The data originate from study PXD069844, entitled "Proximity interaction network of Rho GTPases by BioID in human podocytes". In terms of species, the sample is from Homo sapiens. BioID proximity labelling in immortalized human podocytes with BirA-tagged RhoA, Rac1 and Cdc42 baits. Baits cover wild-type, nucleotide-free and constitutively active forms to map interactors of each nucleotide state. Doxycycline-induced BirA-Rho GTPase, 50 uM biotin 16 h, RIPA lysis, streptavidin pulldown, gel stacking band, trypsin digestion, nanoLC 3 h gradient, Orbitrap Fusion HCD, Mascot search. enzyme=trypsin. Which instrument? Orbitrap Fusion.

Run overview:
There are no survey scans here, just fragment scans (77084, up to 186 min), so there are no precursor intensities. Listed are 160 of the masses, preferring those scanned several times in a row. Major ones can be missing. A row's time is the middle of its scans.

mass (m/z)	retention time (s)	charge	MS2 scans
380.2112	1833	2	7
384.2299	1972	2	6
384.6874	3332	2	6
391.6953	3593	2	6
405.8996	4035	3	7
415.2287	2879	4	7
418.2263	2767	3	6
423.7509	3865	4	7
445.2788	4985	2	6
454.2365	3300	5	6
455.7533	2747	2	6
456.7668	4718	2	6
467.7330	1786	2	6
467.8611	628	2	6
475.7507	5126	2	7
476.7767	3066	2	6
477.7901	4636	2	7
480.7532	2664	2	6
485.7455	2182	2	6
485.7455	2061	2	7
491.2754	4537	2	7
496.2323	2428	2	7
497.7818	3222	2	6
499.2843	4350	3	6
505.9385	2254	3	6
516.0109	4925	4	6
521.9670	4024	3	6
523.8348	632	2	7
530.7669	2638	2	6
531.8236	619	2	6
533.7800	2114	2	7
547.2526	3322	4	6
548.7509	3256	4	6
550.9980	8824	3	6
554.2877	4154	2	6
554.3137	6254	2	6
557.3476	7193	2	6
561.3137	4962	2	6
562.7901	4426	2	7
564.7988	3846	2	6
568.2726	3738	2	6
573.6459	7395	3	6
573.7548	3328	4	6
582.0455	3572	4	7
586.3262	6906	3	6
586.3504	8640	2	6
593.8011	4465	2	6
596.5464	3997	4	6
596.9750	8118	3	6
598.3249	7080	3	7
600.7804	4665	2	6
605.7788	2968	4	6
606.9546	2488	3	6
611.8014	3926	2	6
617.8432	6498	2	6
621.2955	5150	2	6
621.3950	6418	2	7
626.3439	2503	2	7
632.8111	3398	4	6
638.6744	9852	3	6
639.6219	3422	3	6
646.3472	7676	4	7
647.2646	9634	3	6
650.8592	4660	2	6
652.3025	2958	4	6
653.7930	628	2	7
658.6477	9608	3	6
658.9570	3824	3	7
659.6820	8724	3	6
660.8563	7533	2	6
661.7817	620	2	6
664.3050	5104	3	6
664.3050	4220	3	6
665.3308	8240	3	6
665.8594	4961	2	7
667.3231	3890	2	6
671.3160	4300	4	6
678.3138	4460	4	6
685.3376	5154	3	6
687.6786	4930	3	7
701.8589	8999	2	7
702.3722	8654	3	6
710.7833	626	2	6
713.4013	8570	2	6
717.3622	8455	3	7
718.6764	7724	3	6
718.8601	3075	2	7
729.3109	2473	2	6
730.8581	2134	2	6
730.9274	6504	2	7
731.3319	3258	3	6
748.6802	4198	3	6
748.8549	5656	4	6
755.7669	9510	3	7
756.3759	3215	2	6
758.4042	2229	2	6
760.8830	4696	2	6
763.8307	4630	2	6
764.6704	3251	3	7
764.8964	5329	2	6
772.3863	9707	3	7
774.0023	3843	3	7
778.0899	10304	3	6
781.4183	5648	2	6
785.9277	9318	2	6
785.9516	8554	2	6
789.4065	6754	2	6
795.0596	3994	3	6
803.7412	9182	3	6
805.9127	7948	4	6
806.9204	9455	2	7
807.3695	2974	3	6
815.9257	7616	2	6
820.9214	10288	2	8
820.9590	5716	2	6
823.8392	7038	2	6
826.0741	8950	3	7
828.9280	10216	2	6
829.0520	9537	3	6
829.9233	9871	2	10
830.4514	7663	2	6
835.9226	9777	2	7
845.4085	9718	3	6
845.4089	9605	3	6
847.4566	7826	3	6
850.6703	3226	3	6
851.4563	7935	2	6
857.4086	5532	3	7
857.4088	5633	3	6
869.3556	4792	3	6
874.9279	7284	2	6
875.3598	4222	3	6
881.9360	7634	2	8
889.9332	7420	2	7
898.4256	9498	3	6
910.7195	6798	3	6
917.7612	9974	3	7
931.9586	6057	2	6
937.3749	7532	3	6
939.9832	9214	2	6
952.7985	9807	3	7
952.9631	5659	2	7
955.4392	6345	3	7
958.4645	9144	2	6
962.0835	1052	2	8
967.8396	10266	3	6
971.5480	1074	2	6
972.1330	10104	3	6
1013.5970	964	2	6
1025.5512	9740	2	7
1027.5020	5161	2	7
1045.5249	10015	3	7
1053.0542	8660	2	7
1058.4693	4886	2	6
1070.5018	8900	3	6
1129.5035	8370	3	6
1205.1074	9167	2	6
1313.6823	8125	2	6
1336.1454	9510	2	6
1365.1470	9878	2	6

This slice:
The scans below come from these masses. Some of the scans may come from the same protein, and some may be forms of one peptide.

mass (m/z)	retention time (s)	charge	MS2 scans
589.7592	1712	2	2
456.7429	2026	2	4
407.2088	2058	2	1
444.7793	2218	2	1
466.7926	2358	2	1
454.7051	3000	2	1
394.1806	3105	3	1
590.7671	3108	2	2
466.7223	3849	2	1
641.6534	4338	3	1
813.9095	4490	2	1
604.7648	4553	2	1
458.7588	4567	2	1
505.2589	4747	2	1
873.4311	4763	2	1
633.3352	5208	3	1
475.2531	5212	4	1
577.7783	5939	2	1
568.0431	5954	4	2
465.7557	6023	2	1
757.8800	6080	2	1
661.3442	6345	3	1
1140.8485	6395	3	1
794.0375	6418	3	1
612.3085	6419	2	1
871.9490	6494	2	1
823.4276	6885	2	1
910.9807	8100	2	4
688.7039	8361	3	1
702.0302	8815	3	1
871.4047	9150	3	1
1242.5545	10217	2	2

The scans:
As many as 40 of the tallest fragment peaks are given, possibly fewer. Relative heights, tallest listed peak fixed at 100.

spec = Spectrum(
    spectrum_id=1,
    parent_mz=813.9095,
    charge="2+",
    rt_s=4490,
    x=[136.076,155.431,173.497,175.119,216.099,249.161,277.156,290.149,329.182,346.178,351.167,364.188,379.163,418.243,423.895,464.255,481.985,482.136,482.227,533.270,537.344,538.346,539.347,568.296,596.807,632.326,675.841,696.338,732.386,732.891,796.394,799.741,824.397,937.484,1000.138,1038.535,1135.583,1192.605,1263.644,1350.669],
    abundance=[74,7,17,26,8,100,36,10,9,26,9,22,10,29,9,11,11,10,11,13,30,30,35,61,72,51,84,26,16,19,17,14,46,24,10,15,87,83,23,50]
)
What each peak is:
m/z 136.076: imm Y
m/z 175.119: y1
m/z 216.099: int SAG
m/z 249.161: a2
m/z 277.156: b2
m/z 290.149: y2
m/z 329.182: int LSAG
m/z 346.178: b3-H2O
m/z 364.188: b3
m/z 418.243: y3
m/z 533.270: y4
m/z 568.296: y9(2+)
m/z 596.807: y10(2+)
m/z 632.326: y11(2+)
m/z 675.841: y12(2+)
m/z 696.338: y5
m/z 732.386: y13(2+)
m/z 732.891: y13(2+) isotope
m/z 824.397: y6
m/z 937.484: y7
m/z 1038.535: y8
m/z 1135.583: y9
m/z 1192.605: y10
m/z 1263.644: y11
m/z 1350.669: y12
Peptide call: YLSAGPTLQYDKDR (0.99)
Source protein: Vang-like protein 1 (VANGL1, Q8TAA9)

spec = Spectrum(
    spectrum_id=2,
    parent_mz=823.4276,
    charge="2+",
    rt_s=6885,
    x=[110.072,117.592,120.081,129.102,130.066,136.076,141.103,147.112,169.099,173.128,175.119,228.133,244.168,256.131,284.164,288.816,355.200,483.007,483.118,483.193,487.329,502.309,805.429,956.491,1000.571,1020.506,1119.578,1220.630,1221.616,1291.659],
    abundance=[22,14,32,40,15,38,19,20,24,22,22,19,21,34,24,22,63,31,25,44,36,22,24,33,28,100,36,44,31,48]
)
What each peak is:
m/z 129.102: y1-H2O
m/z 141.103: a2
m/z 147.112: y1
m/z 169.099: b2
m/z 228.133: a3
m/z 256.131: b3
m/z 284.164: int PSV
m/z 355.200: b4
m/z 487.329: y4
m/z 1020.506: y9
m/z 1119.578: y10
m/z 1220.630: y11
m/z 1291.659: y12
Peptide call: APSVATVGSIC[Carboxymethyl]DLNLK (0.99)
Source protein: Filamin-B (FLNB, O75369)

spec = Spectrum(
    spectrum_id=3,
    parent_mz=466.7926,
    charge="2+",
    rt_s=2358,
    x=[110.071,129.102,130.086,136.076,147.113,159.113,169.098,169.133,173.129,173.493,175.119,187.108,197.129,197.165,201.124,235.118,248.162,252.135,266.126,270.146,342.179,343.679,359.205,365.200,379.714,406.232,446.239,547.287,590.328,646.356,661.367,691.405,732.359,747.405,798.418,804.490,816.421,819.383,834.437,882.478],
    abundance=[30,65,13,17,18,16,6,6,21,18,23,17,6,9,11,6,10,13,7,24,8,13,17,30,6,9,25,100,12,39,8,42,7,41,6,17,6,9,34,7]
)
What each peak is:
m/z 129.102: y1-H2O
m/z 130.086: y1-NH3
m/z 147.113: y1
m/z 248.162: y2
m/z 406.232: y4
m/z 691.405: y7
m/z 804.490: y8
Peptide call: KISVVSATK (0.90)
Source protein: Apoptotic chromatin condensation inducer in the nucleus (ACIN1, Q9UKV3)
Another precursor seems to contribute: VSTVTSPSR (2+, m/z 467.25): y1 175.119, b2 187.108, y3 359.205, y4 446.239, y5 547.287, y6 646.356, y7 747.405, y8 834.437

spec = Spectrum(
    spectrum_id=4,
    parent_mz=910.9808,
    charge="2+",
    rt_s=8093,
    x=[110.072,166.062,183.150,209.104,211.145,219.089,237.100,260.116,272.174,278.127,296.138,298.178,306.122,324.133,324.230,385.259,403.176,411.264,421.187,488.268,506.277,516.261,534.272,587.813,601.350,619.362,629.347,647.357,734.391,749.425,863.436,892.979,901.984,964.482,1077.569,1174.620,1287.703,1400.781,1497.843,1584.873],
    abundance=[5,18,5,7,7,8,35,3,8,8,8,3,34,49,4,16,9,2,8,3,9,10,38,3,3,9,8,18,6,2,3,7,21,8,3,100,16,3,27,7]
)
What each peak is: none
Peptide call: no reliable match

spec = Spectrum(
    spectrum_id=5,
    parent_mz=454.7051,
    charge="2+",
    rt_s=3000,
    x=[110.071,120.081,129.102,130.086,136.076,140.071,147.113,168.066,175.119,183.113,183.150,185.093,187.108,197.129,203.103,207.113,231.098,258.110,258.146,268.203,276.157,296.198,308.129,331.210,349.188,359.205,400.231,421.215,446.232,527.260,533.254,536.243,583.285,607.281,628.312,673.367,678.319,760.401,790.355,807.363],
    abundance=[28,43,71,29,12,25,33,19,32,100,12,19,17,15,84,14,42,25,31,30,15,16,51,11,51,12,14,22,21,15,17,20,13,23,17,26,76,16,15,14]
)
What each peak is:
m/z 129.102: y1-H2O
m/z 130.086: y1-NH3
m/z 147.113: y1
m/z 203.103: a2
m/z 231.098: b2
m/z 258.110: int AAD
m/z 308.129: y2
m/z 421.215: y3
m/z 536.243: y4
m/z 607.281: y5
m/z 678.319: y6
m/z 807.363: y7
Peptide call: TEAADLC[Carboxymethyl]K (0.99)
Source protein: CD44 antigen (CD44, P16070)

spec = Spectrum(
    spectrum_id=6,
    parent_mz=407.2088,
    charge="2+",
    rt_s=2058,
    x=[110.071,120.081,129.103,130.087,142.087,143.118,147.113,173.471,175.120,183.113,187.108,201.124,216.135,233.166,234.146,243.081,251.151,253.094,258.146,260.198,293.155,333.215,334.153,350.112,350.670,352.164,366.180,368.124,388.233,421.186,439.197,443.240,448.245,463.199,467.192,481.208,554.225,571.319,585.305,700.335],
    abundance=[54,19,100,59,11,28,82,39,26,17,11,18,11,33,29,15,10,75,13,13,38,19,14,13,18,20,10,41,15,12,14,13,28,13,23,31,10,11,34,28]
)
What each peak is:
m/z 110.071: imm H
m/z 129.103: y1-H2O
m/z 130.087: y1-NH3
m/z 147.113: y1
m/z 187.108: int VS
m/z 201.124: a2
m/z 216.135: y2-H2O
m/z 234.146: y2
m/z 253.094: int DH
m/z 293.155: y5(2+)
m/z 333.215: y3
m/z 334.153: b6(2+)
m/z 350.670: y6(2+)
m/z 352.164: int HDV
m/z 366.180: b3
m/z 368.124: int DHD
m/z 439.197: int HDVS
m/z 448.245: y4
m/z 463.199: b4-H2O
m/z 467.192: int DHDV
m/z 481.208: b4
m/z 585.305: y5
m/z 700.335: y6
Peptide call: LDHDVSK (0.99)
Source protein: Merlin (NF2, P35240)

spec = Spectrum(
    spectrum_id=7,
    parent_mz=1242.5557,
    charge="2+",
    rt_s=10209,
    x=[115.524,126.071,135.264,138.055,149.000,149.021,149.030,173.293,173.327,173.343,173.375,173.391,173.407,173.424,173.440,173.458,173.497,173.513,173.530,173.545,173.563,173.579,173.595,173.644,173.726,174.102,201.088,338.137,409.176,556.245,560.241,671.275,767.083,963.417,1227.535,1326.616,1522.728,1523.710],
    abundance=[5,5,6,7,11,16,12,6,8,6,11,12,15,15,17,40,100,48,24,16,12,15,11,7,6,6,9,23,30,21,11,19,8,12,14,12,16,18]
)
What each peak is:
m/z 338.137: b3-H2O
m/z 409.176: b4-H2O
m/z 556.245: b5-H2O
m/z 671.275: b6-H2O
m/z 963.417: y8
m/z 1227.535: y10
m/z 1326.616: y11
m/z 1522.728: y13
Peptide call: EPEAFDWSPVVTYVC[Carboxymethyl]DLEGNR (0.60)
Source protein: Nicotinamide N-methyltransferase (NNMT, P40261), if the peptide is right

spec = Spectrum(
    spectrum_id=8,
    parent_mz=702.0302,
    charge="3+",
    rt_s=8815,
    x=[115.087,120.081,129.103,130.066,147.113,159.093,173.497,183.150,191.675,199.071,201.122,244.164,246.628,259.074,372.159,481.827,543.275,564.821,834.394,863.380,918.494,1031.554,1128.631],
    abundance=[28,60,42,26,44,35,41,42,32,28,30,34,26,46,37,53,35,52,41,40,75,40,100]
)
What each peak is:
m/z 115.087: a2
m/z 129.103: y1-H2O
m/z 147.113: y1
m/z 159.093: imm W
m/z 244.164: y4(2+)
m/z 259.074: int PC[Carboxymethyl]
m/z 372.159: int PC[Carboxymethyl]I
m/z 564.821: y10(2+)
m/z 834.394: int PC[Carboxymethyl]IYWL
m/z 863.380: b7
m/z 918.494: y8
m/z 1128.631: y10
Peptide call: AAPC[Carboxymethyl]IYWLPLTDSQIVQK (0.90)
Source protein: Apoptotic chromatin condensation inducer in the nucleus (ACIN1, Q9UKV3)

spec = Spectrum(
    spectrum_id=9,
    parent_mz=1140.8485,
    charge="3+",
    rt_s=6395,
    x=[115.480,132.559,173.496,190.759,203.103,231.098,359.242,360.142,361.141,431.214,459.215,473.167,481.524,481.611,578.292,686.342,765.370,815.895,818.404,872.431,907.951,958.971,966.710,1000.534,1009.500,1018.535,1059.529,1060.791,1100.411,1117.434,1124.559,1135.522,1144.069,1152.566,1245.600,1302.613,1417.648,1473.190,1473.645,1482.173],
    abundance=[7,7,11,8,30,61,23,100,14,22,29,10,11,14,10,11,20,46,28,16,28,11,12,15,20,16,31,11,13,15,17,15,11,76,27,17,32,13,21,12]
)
What each peak is:
m/z 203.103: a2
m/z 231.098: b2
m/z 359.242: y3
m/z 360.142: b3
m/z 431.214: a4
m/z 459.215: b4
m/z 473.167: int QDDN
m/z 578.292: y10(2+)
m/z 686.342: y12(2+)
m/z 765.370: y14(2+)
m/z 815.895: y15(2+)
m/z 818.404: y7
m/z 872.431: y16(2+)
m/z 907.951: y17(2+)
m/z 1018.535: y9
m/z 1059.529: y20(2+)
m/z 1100.411: b9-NH3
m/z 1117.434: b9
m/z 1152.566: y22(2+)
m/z 1245.600: y23(2+)
m/z 1302.613: y24(2+)
m/z 1417.648: y26(2+)
m/z 1473.190: y27-NH3(2+)
Peptide call: TEEVQDDNWGETTTAITGTSEHSISQEDIAR (0.99)
Source protein: Vang-like protein 1 (VANGL1, Q8TAA9)

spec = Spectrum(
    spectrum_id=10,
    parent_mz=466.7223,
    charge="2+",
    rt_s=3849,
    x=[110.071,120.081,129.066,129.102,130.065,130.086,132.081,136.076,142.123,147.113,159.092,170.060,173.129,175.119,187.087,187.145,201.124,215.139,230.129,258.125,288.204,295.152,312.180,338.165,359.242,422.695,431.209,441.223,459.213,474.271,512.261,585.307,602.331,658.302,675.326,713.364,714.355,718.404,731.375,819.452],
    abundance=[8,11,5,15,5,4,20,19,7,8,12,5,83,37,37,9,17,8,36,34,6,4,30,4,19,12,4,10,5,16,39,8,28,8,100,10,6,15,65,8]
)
What each peak is:
m/z 110.071: imm H
m/z 136.076: imm Y
m/z 159.092: imm W
m/z 175.119: y1
m/z 230.129: a2
m/z 258.125: b2
m/z 295.152: y2-NH3
m/z 312.180: y2
m/z 338.165: y5(2+)
m/z 422.695: y6-NH3(2+)
m/z 431.209: y6(2+)
m/z 441.223: y3
m/z 512.261: y4
m/z 658.302: y5-NH3
m/z 675.326: y5
Peptide call: AWYAEHR (0.99)
Source protein: Merlin (NF2, P35240)

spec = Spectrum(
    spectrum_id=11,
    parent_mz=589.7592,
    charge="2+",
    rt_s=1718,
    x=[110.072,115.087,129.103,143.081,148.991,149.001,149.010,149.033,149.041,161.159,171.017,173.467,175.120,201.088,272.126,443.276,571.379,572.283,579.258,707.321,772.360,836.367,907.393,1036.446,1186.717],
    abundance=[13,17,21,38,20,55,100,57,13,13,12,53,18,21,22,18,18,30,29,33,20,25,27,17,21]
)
What each peak is:
m/z 115.087: a2
m/z 143.081: b2
m/z 175.120: y1
m/z 272.126: b3
m/z 579.258: y4
m/z 707.321: y5
m/z 772.360: y6-CH4SO
m/z 836.367: y6
m/z 907.393: y7
m/z 1036.446: y8
Peptide call: AAEAEQEM[Oxidation]QR (0.99)
Source protein: Merlin (NF2, P35240)

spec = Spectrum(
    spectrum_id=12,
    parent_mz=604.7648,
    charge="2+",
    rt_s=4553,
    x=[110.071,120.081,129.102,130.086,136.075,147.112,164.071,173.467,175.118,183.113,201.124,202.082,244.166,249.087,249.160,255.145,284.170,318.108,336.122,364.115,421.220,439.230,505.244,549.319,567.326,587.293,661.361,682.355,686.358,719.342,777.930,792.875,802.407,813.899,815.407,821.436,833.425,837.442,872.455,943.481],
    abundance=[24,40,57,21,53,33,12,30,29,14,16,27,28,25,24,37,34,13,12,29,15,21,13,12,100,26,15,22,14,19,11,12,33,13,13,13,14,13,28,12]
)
What each peak is:
m/z 110.071: imm H
m/z 129.102: y1-H2O
m/z 130.086: y1-NH3
m/z 136.075: imm Y
m/z 147.112: y1
m/z 164.071: a1
m/z 249.087: b2
m/z 284.170: y2
m/z 336.122: a3
m/z 364.115: b3
m/z 421.220: int PSVH
m/z 549.319: y5-H2O
m/z 567.326: y5
m/z 682.355: y6
Peptide call: [Formyl]-YGDYDPSVHK (0.85)
Source protein: Merlin (NF2, P35240)

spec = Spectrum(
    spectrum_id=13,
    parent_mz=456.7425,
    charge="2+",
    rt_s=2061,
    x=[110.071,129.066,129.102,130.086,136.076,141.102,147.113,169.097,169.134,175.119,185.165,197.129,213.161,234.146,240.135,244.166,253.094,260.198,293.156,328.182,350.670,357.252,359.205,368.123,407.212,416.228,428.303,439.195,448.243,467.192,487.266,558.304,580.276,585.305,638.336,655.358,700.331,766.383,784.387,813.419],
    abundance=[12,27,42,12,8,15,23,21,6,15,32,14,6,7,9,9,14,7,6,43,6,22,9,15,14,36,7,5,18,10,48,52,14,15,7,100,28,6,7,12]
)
Compared with scan 6, the neutral mass is about 99.07 Da heavier. Shared peaks include that scan's y1, y2, y4, y5, y5(2+), y6 and y6(2+). Moved by the same mass: that scan's b4 to 580.276 (b5 here).
What each peak is:
m/z 110.071: imm H
m/z 129.102: y1-H2O
m/z 130.086: y1-NH3
m/z 147.113: y1
m/z 185.165: a2
m/z 213.161: b2
m/z 234.146: y2
m/z 293.156: y5(2+)
m/z 328.182: b3
m/z 350.670: y6(2+)
m/z 368.123: int DHD
m/z 407.212: y7(2+)
m/z 439.195: int HDVS
m/z 448.243: y4
m/z 467.192: int DHDV
m/z 580.276: b5
m/z 585.305: y5
m/z 700.331: y6
m/z 766.383: b7
m/z 813.419: y7
Peptide call: VLDHDVSK (0.99)
Source protein: Merlin (NF2, P35240)
Another precursor seems to contribute: GAEPAAGPSR (2+, m/z 456.73): b2 129.066, y1 175.119, y3 359.205, y4 416.228, y5 487.266, y6 558.304, y7 655.358

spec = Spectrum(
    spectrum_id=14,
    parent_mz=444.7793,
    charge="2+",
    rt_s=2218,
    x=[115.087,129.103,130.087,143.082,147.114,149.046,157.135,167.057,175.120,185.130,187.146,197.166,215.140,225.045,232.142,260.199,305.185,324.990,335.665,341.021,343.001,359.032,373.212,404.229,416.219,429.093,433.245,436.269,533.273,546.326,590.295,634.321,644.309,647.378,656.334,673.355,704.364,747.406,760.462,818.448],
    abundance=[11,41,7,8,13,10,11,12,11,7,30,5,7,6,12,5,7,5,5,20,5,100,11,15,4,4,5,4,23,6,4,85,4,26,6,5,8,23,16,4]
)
What each peak is:
m/z 129.103: y1-H2O
m/z 130.087: y1-NH3
m/z 147.114: y1
m/z 305.185: y3
m/z 416.219: y4-NH3
m/z 433.245: y4
m/z 436.269: precursor-NH3(2+)
m/z 546.326: y5
m/z 647.378: y6
m/z 760.462: y7
Peptide call: KLTLQSAK (0.90)
Source protein: Merlin (NF2, P35240)

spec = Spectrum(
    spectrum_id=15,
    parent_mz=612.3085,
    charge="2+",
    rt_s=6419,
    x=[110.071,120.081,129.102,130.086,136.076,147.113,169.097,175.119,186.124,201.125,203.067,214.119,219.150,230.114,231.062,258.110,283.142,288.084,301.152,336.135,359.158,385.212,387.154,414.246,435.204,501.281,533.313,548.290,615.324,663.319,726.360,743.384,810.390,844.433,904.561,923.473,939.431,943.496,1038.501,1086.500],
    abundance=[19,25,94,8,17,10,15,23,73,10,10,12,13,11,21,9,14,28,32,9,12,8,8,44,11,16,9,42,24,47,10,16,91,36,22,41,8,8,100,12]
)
What each peak is:
m/z 120.081: imm F
m/z 169.097: b2-NH3
m/z 175.119: y1
m/z 186.124: b2
m/z 283.142: b3-H2O
m/z 301.152: b3
m/z 336.135: y2
m/z 435.204: y3
m/z 548.290: y4
m/z 663.319: y5
m/z 810.390: y6
m/z 923.473: y7
m/z 1038.501: y8
Peptide call: GKDLFDLVC[Carboxymethyl]R (0.99)
Source protein: Merlin (NF2, P35240)
Another precursor seems to contribute: DDGVFVQEVTQNSPAAR (3+, m/z 611.63): b2 231.062, b3 288.084, b4 387.154, y4 414.246, y5 501.281, y6 615.324, y7 743.384, y8 844.433, y9 943.496

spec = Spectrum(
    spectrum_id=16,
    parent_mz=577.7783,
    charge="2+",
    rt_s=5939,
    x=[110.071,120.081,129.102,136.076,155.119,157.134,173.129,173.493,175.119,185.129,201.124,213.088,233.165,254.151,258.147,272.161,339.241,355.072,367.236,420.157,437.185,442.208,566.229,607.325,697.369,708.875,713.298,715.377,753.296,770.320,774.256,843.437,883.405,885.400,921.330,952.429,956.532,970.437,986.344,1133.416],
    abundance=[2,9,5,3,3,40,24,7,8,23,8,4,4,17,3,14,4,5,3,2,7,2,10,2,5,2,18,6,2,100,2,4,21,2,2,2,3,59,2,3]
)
What each peak is:
m/z 120.081: imm F
m/z 157.134: a2
m/z 173.129: int LS-CO
m/z 175.119: y1
m/z 185.129: b2
m/z 201.124: int LS
m/z 254.151: b3-H2O
m/z 258.147: int SIG
m/z 272.161: b3
m/z 367.236: b4-H2O
m/z 420.157: y3-NH3
m/z 437.185: y3
m/z 442.208: y7(2+)
m/z 566.229: y4
m/z 713.298: y5
m/z 753.296: y6-NH3
m/z 770.320: y6
m/z 883.405: y7
m/z 952.429: y8-H2O
m/z 970.437: y8
Peptide call: ALSIGFETC[Carboxymethyl]R (0.99)
Source protein: CD44 antigen (CD44, P16070)

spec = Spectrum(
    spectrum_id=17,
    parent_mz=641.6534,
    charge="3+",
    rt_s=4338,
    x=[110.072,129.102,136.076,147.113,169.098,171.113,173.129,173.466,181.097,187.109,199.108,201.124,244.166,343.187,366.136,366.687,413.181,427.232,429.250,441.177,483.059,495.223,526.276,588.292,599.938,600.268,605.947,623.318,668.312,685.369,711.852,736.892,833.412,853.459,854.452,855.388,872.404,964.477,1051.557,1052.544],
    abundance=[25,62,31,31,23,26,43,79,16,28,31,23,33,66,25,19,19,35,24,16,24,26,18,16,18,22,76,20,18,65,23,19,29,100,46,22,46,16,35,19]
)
What each peak is:
m/z 343.187: y6(2+)
m/z 427.232: y8(2+)
m/z 526.276: y10(2+)
m/z 685.369: y6
m/z 853.459: y8
m/z 855.388: b8-NH3
m/z 872.404: b8
m/z 1051.557: y10
Peptide call: SDK[Carboxymethyl]SPDLAPTPAPQSTPR (0.35)
Source protein: Eukaryotic translation initiation factor 2A (EIF2A, Q9BY44), if the peptide is right

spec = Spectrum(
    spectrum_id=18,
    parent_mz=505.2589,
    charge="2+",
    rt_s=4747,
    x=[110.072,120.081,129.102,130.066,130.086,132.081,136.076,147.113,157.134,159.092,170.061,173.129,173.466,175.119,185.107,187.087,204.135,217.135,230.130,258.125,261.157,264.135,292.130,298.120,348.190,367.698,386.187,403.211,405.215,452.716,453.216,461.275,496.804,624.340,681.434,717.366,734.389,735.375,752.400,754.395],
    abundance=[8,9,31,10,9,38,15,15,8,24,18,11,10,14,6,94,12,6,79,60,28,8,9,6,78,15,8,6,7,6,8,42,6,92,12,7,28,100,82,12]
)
What each peak is:
m/z 129.102: y1-H2O
m/z 130.086: y1-NH3
m/z 136.076: imm Y
m/z 147.113: y1
m/z 159.092: imm W
m/z 204.135: y2
m/z 230.130: a2
m/z 258.125: b2
m/z 261.157: y3
m/z 264.135: int QY-CO
m/z 292.130: int QY
m/z 348.190: y4
m/z 367.698: y7-H2O(2+)
m/z 386.187: b3
m/z 405.215: int QYL
m/z 461.275: y5
m/z 624.340: y6
m/z 734.389: y7-H2O
m/z 735.375: y7-NH3
m/z 752.400: y7
Peptide call: AWQYLSGGK (0.99)
Source protein: TBC1 domain family member 10A (TBC1D10A, Q9BXI6)

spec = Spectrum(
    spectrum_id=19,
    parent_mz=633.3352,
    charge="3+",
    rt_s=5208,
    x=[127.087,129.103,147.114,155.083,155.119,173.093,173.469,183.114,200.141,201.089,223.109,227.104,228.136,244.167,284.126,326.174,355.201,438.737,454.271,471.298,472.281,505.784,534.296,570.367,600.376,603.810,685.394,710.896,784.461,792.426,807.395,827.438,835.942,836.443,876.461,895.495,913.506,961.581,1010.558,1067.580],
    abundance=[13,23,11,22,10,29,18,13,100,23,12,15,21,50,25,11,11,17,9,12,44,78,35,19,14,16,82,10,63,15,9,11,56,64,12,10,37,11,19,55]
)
What each peak is:
m/z 129.103: y1-H2O
m/z 147.114: y1
m/z 200.141: a2
m/z 228.136: b2
m/z 326.174: int PLD
m/z 454.271: y4-H2O
m/z 472.281: y4
m/z 600.376: y5
m/z 710.896: y12(2+)
m/z 792.426: y13(2+)
m/z 835.942: y14(2+)
m/z 836.443: y14(2+) isotope
m/z 876.461: b15(2+)
m/z 961.581: y8
Peptide call: NISYSDKEFTIKPLDK (0.90)
Source protein: Merlin (NF2, P35240)
Another precursor seems to contribute: AEGPEVDVNLPK (2+, m/z 634.33): b2 201.089, y2 244.167, y4 471.298, y5 570.367, y6 685.394, y7 784.461, y8 913.506, y9 1010.558, y10 1067.580

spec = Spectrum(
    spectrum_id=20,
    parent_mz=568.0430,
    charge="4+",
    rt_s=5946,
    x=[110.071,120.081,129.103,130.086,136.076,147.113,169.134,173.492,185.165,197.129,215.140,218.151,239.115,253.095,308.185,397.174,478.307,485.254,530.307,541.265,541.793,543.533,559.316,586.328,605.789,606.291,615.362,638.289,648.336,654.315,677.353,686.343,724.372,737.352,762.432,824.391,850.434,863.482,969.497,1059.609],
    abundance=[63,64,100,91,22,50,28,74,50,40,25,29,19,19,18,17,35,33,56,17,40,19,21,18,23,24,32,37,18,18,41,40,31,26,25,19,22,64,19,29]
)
What each peak is: none
Peptide call: no reliable match

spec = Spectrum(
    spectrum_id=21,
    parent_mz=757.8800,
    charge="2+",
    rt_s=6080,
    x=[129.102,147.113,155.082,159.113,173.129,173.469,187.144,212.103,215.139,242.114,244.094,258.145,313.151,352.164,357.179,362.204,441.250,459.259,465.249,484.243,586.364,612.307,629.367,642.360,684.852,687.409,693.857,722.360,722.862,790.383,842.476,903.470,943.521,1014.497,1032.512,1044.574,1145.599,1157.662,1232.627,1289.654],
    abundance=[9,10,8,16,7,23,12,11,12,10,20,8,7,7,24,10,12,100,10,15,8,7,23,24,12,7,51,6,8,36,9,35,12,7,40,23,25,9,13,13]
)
What each peak is:
m/z 129.102: y1-H2O
m/z 147.113: y1
m/z 155.082: int GP
m/z 212.103: int GPG
m/z 242.114: int PGS
m/z 258.145: y2-NH3
m/z 313.151: int PSQ
m/z 352.164: b5-H2O
m/z 362.204: y3
m/z 441.250: y4-H2O
m/z 459.259: y4
m/z 465.249: b6-H2O
m/z 484.243: int PGSLE
m/z 612.307: b7
m/z 629.367: y6
m/z 684.852: y13-H2O(2+)
m/z 693.857: y13(2+)
m/z 722.360: y14(2+)
m/z 722.862: y14(2+) isotope
m/z 790.383: y7
m/z 903.470: y8
m/z 1014.497: y9-H2O
m/z 1032.512: y9
m/z 1145.599: y10
m/z 1232.627: y11
m/z 1289.654: y12
Peptide call: AGPGSLELC[Carboxymethyl]GLPSQK (0.99)
Source protein: Ribosomal RNA processing protein 1 homolog B (RRP1B, Q14684)

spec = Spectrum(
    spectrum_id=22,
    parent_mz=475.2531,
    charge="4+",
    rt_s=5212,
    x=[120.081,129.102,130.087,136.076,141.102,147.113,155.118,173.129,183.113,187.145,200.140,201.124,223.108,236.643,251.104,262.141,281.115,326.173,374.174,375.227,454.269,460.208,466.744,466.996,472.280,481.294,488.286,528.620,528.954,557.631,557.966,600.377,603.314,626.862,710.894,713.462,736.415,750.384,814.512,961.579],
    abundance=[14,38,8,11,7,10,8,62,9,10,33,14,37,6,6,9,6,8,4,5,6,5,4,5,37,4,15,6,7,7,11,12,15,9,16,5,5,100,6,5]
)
The same neutral mass as scan 19, in a different charge state and at about the same time. The peaks in common include scan 19's y1, y4, y5, y8 and y12(2+).
What each peak is:
m/z 120.081: imm F
m/z 129.102: y1-H2O
m/z 130.087: y1-NH3
m/z 136.076: imm Y
m/z 147.113: y1
m/z 200.140: a2
m/z 236.643: y4(2+)
m/z 262.141: y2
m/z 326.173: int PLD
m/z 375.227: y3
m/z 454.269: y4-H2O
m/z 460.208: int SDKE
m/z 472.280: y4
m/z 481.294: y8(2+)
m/z 528.620: y13(3+)
m/z 528.954: y13(3+) isotope
m/z 557.631: y14(3+)
m/z 557.966: y14(3+) isotope
m/z 600.377: y5
m/z 710.894: y12(2+)
m/z 713.462: y6
m/z 814.512: y7
m/z 961.579: y8
Peptide call: NISYSDKEFTIKPLDK (0.99)
Source protein: Merlin (NF2, P35240)

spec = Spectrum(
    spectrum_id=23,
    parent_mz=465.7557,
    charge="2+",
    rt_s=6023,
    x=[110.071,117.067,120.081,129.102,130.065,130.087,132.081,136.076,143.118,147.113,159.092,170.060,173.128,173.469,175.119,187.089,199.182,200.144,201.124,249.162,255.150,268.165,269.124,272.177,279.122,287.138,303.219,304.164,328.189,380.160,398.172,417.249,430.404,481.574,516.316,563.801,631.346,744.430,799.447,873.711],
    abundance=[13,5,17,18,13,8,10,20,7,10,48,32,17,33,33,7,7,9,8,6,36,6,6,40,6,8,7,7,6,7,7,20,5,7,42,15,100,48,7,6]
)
What each peak is:
m/z 159.092: imm W
m/z 175.119: y1
m/z 272.177: a2
m/z 287.138: y2-NH3
m/z 304.164: y2
m/z 328.189: int LDV
m/z 417.249: y3
m/z 516.316: y4
m/z 631.346: y5
m/z 744.430: y6
Peptide call: WLDVIER (0.99)
Source protein: TBC1 domain family member 10A (TBC1D10A, Q9BXI6)

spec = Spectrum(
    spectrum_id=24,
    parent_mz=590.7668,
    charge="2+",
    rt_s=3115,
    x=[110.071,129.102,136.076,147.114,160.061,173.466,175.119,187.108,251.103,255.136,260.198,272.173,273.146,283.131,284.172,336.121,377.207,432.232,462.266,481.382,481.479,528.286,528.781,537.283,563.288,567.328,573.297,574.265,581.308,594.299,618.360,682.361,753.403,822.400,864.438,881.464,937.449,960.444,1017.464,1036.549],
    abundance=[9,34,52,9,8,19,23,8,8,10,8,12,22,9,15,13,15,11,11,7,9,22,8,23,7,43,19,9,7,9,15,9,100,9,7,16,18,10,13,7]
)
Against scan 12, the neutral mass is about 28.00 Da lighter. Shared peaks include scan 12's y1, y2, y5 and y6. Shifted by that mass: that scan's b3 to 336.121.
What each peak is:
m/z 110.071: imm H
m/z 129.102: y1-H2O
m/z 136.076: imm Y
m/z 147.114: y1
m/z 284.172: y2
m/z 336.121: b3
m/z 567.328: y5
m/z 682.361: y6
m/z 960.444: y8
m/z 1017.464: y9
Peptide call: YGDYDPSVHK (0.99)
Source protein: Merlin (NF2, P35240)

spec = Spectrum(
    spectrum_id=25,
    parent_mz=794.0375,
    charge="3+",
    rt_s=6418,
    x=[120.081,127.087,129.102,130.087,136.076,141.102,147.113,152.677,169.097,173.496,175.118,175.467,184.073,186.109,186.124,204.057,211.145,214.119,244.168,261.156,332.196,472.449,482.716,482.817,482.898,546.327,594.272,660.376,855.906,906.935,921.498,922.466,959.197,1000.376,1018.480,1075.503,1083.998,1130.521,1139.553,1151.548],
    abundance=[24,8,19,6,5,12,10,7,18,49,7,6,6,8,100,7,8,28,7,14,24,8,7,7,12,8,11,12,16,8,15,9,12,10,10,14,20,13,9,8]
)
What each peak is:
m/z 120.081: imm F
m/z 129.102: y1-H2O
m/z 130.087: y1-NH3
m/z 147.113: y1
m/z 186.124: a2
m/z 214.119: b2
m/z 261.156: y2
m/z 332.196: y3
m/z 546.327: y5
m/z 660.376: y6
m/z 855.906: y14(2+)
m/z 922.466: y8
m/z 1083.998: y18(2+)
Peptide call: NVNNEVHFFENNN[Deamidated]FNTIANK (0.45); else NVNNEVHFFENN[Deamidated]NFNTIANK (0.20); else NVNNEVHFFEN[Deamidated]NNFNTIANK (0.10); else NVNNEVHFFENNNFN[Deamidated]TIANK (0.05)
Source protein: Eukaryotic translation initiation factor 2A (EIF2A, Q9BY44)

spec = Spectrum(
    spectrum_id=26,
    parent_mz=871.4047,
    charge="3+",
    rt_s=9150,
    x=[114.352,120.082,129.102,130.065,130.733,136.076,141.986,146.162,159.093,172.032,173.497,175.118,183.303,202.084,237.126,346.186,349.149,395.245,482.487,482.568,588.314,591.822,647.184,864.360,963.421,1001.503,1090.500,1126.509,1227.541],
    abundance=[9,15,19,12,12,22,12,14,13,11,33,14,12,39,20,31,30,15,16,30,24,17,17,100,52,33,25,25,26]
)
What each peak is:
m/z 120.082: imm F
m/z 136.076: imm Y
m/z 159.093: imm W
m/z 175.118: y1
m/z 346.186: y3
m/z 588.314: y5
m/z 864.360: y7
m/z 963.421: y8
m/z 1090.500: b9
m/z 1227.541: y10
Peptide call: KEPEAFDWSPVVTYVC[Carboxymethyl]DLEGNR (0.90)
Source protein: Nicotinamide N-methyltransferase (NNMT, P40261)

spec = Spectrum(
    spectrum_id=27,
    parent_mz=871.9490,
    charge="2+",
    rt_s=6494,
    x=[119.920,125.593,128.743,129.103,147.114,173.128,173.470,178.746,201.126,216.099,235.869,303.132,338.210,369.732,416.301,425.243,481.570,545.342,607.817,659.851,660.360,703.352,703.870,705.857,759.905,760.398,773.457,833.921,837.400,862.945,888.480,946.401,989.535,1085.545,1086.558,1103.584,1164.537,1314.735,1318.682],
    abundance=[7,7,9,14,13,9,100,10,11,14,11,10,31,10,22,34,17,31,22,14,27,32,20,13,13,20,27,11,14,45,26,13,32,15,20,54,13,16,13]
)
What each peak is:
m/z 129.103: y1-H2O
m/z 147.114: y1
m/z 173.128: int LS-CO
m/z 201.126: int LS
m/z 216.099: int SQ
m/z 303.132: int SSQ
m/z 338.210: b3
m/z 416.301: y3
m/z 425.243: b4
m/z 545.342: y4
m/z 607.817: y10-NH3(2+)
m/z 659.851: y11(2+)
m/z 660.360: y5
m/z 703.352: y12(2+)
m/z 759.905: y13(2+)
m/z 773.457: y6
m/z 837.400: b8-H2O
m/z 862.945: precursor-H2O(2+)
m/z 888.480: y7
m/z 989.535: y8
m/z 1085.545: y9-H2O
m/z 1086.558: y9-NH3
m/z 1103.584: y9
m/z 1318.682: y11
Peptide call: [Gln->pyro-Glu]-QLLSSQNTDLDELRK (0.99)
Source protein: TBC1 domain family member 22B (TBC1D22B, Q9NU19)

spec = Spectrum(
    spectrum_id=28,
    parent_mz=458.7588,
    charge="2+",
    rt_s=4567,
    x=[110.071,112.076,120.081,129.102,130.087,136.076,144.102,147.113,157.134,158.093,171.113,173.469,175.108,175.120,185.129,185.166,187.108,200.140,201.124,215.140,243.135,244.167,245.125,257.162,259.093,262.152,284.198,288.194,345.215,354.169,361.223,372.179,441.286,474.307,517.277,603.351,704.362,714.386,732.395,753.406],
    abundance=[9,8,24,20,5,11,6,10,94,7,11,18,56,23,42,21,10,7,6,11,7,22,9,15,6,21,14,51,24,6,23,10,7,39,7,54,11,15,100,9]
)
What each peak is:
m/z 157.134: a2
m/z 158.093: y1-NH3
m/z 175.120: y1
m/z 185.129: b2
m/z 187.108: int VS
m/z 215.140: int LE-CO
m/z 243.135: int LE
m/z 245.125: y2-NH3
m/z 259.093: int EE
m/z 262.152: y2
m/z 354.169: int LEE-H2O
m/z 361.223: y3
m/z 372.179: int LEE
m/z 474.307: y4
m/z 603.351: y5
m/z 714.386: y6-H2O
m/z 732.395: y6
Peptide call: ALEELVSR (0.99)
Source protein: TBC1 domain family member 22B (TBC1D22B, Q9NU19)

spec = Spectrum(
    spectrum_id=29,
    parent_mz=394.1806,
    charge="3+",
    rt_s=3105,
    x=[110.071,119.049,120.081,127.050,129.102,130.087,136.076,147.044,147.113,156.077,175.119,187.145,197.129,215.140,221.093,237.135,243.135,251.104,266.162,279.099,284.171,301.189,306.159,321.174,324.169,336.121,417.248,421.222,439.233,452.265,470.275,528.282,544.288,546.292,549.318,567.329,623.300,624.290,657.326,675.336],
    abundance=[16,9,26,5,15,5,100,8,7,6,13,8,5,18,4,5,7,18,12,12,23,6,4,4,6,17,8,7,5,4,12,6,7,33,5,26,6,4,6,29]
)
Same neutral mass as scan 24, in a different charge state and at about the same time. Shared peaks include scan 24's b3, y1, y2 and y5.
What each peak is:
m/z 110.071: imm H
m/z 129.102: y1-H2O
m/z 130.087: y1-NH3
m/z 136.076: imm Y
m/z 147.113: y1
m/z 221.093: b2
m/z 237.135: int VH
m/z 251.104: int DY-CO
m/z 266.162: y2-H2O
m/z 279.099: int DY
m/z 284.171: y2
m/z 306.159: int SVH-H2O
m/z 324.169: int SVH
m/z 336.121: b3
m/z 421.222: int PSVH
m/z 452.265: y4-H2O
m/z 470.275: y4
m/z 549.318: y5-H2O
m/z 567.329: y5
Peptide call: YGDYDPSVHK (0.99)
Source protein: Merlin (NF2, P35240)

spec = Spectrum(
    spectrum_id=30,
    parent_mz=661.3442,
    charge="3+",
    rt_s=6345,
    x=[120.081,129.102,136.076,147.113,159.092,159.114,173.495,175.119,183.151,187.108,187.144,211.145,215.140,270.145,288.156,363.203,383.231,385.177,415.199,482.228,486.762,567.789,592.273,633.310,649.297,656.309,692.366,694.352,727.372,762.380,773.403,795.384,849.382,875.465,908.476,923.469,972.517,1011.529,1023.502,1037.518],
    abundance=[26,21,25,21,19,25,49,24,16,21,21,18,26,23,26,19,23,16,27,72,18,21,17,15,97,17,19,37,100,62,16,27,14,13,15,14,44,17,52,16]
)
What each peak is:
m/z 159.114: a2
m/z 175.119: y1
m/z 183.151: int PL-CO
m/z 187.108: b2
m/z 187.144: int TI-CO
m/z 211.145: int PL
m/z 215.140: int TI
m/z 270.145: b3-H2O
m/z 288.156: b3
m/z 363.203: y3
m/z 383.231: b4-H2O
m/z 385.177: int PTGE
m/z 482.228: int PPTGE
m/z 486.762: y9(2+)
m/z 592.273: y5
m/z 649.297: y6
m/z 727.372: y14(2+)
m/z 762.380: y7
m/z 875.465: y8
m/z 972.517: y9
Peptide call: SVTIQPPTGEPLLGNDSTR (0.99)
Source protein: Vang-like protein 1 (VANGL1, Q8TAA9)

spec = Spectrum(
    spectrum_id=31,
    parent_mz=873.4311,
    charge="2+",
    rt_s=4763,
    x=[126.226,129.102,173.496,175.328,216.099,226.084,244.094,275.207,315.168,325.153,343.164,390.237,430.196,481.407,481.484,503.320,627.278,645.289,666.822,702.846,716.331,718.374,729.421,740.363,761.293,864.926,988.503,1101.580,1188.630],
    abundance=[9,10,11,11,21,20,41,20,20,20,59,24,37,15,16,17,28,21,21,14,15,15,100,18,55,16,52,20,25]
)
What each peak is:
m/z 129.102: y1-H2O
m/z 216.099: a2
m/z 226.084: b2-H2O
m/z 244.094: b2
m/z 275.207: y2
m/z 315.168: a3
m/z 325.153: b3-H2O
m/z 343.164: b3
m/z 390.237: y3
m/z 430.196: b4
m/z 503.320: y4
m/z 627.278: b6-H2O
m/z 645.289: b6
m/z 729.421: y6
m/z 740.363: b7-H2O
m/z 864.926: precursor-NH3(2+)
m/z 988.503: y9
m/z 1101.580: y10
m/z 1188.630: y11
Peptide call: [Formyl]-NTVSQSISGDPEIDKK (0.90)
Source protein: Eukaryotic translation initiation factor 2A (EIF2A, Q9BY44)

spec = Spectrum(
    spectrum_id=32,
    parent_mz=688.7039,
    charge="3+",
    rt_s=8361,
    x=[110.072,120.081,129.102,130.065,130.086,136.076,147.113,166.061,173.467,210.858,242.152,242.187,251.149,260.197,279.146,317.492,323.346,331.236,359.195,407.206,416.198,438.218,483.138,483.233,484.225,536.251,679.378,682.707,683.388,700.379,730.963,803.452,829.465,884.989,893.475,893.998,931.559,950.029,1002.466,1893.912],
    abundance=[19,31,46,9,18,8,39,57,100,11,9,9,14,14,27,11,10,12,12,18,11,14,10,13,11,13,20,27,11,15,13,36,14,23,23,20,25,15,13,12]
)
What each peak is:
m/z 110.072: imm H
m/z 129.102: y1-H2O
m/z 130.086: y1-NH3
m/z 147.113: y1
m/z 166.061: b1
m/z 242.152: int LQ
m/z 242.187: y2-H2O
m/z 251.149: a2
m/z 260.197: y2
m/z 279.146: b2
m/z 331.236: y3
m/z 359.195: int KTE
m/z 407.206: b3
m/z 536.251: b4
m/z 682.707: precursor-H2O(3+)
m/z 803.452: y7
m/z 829.465: y14(2+)
m/z 893.475: y15(2+)
m/z 931.559: y8
m/z 950.029: y16(2+)
m/z 1002.466: b8-H2O
Peptide call: [Formyl]-HLQEQLNELKTEIEALK (0.90)
Source protein: Merlin (NF2, P35240)

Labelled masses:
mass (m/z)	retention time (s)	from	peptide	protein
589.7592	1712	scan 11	AAEAEQEM[Oxidation]QR	NF2
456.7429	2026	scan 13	VLDHDVSK	NF2
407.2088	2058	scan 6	LDHDVSK	NF2
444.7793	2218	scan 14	KLTLQSAK	NF2
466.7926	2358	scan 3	KISVVSATK	ACIN1
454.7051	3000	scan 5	TEAADLC[Carboxymethyl]K	CD44
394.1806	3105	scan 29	YGDYDPSVHK	NF2
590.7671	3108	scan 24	YGDYDPSVHK	NF2
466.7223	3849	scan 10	AWYAEHR	NF2
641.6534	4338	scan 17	SDK[Carboxymethyl]SPDLAPTPAPQSTPR (only a guess)	EIF2A, if the peptide is right
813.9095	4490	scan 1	YLSAGPTLQYDKDR	VANGL1
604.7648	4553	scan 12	[Formyl]-YGDYDPSVHK	NF2
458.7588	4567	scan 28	ALEELVSR	TBC1D22B
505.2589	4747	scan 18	AWQYLSGGK	TBC1D10A
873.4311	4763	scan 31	[Formyl]-NTVSQSISGDPEIDKK	EIF2A
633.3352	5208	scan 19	NISYSDKEFTIKPLDK	NF2
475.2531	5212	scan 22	NISYSDKEFTIKPLDK	NF2
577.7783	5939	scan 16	ALSIGFETC[Carboxymethyl]R	CD44
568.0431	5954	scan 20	unknown	-
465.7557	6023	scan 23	WLDVIER	TBC1D10A
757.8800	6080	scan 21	AGPGSLELC[Carboxymethyl]GLPSQK	RRP1B
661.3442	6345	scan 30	SVTIQPPTGEPLLGNDSTR	VANGL1
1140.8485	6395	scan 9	TEEVQDDNWGETTTAITGTSEHSISQEDIAR	VANGL1
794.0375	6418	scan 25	NVNNEVHFFENNN[Deamidated]FNTIANK (site uncertain)	EIF2A
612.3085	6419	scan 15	GKDLFDLVC[Carboxymethyl]R	NF2
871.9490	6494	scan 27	[Gln->pyro-Glu]-QLLSSQNTDLDELRK	TBC1D22B
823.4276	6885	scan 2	APSVATVGSIC[Carboxymethyl]DLNLK	FLNB
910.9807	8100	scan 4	unknown	-
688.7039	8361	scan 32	[Formyl]-HLQEQLNELKTEIEALK	NF2
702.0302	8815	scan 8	AAPC[Carboxymethyl]IYWLPLTDSQIVQK	ACIN1
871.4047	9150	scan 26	KEPEAFDWSPVVTYVC[Carboxymethyl]DLEGNR	NNMT
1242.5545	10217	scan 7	EPEAFDWSPVVTYVC[Carboxymethyl]DLEGNR (uncertain)	NNMT, if the peptide is right

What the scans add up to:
- Scans 1, 9 and 30: 3 peptides of Vang-like protein 1 (VANGL1, Q8TAA9). These scans cover residues 45-94 and 444-457 of its 524 residues.
- Scans 3 and 8: 2 peptides of Apoptotic chromatin condensation inducer in the nucleus (ACIN1, Q9UKV3). These scans cover residues 823-831 and 1220-1237 of its 1341 residues.
- Scans 5 and 16: 2 peptides of CD44 antigen (CD44, P16070). These scans cover residues 47-54 and 69-78 of its 742 residues.
- Scans 6, 10, 11, 12, 13, 14, 15, 19, 22, 24, 29 and 32: 9 peptides of Merlin (NF2, P35240). These scans cover residues 43-52, 81-88, 150-159, 190-196, 263-278, 402-411, 534-550 and 579-586 of its 595 residues.
- Scans 18 and 23: 2 peptides of TBC1 domain family member 10A (TBC1D10A, Q9BXI6). These scans cover residues 120-128 and 150-156 of its 508 residues.
- Scans 25 and 31: 2 peptides of Eukaryotic translation initiation factor 2A (EIF2A, Q9BY44). These scans cover residues 145-164 and 521-536 of its 585 residues. Scan 17 may belong here too.
- Scans 27 and 28: 2 peptides of TBC1 domain family member 22B (TBC1D22B, Q9NU19). These scans cover residues 191-205 and 379-386 of its 505 residues.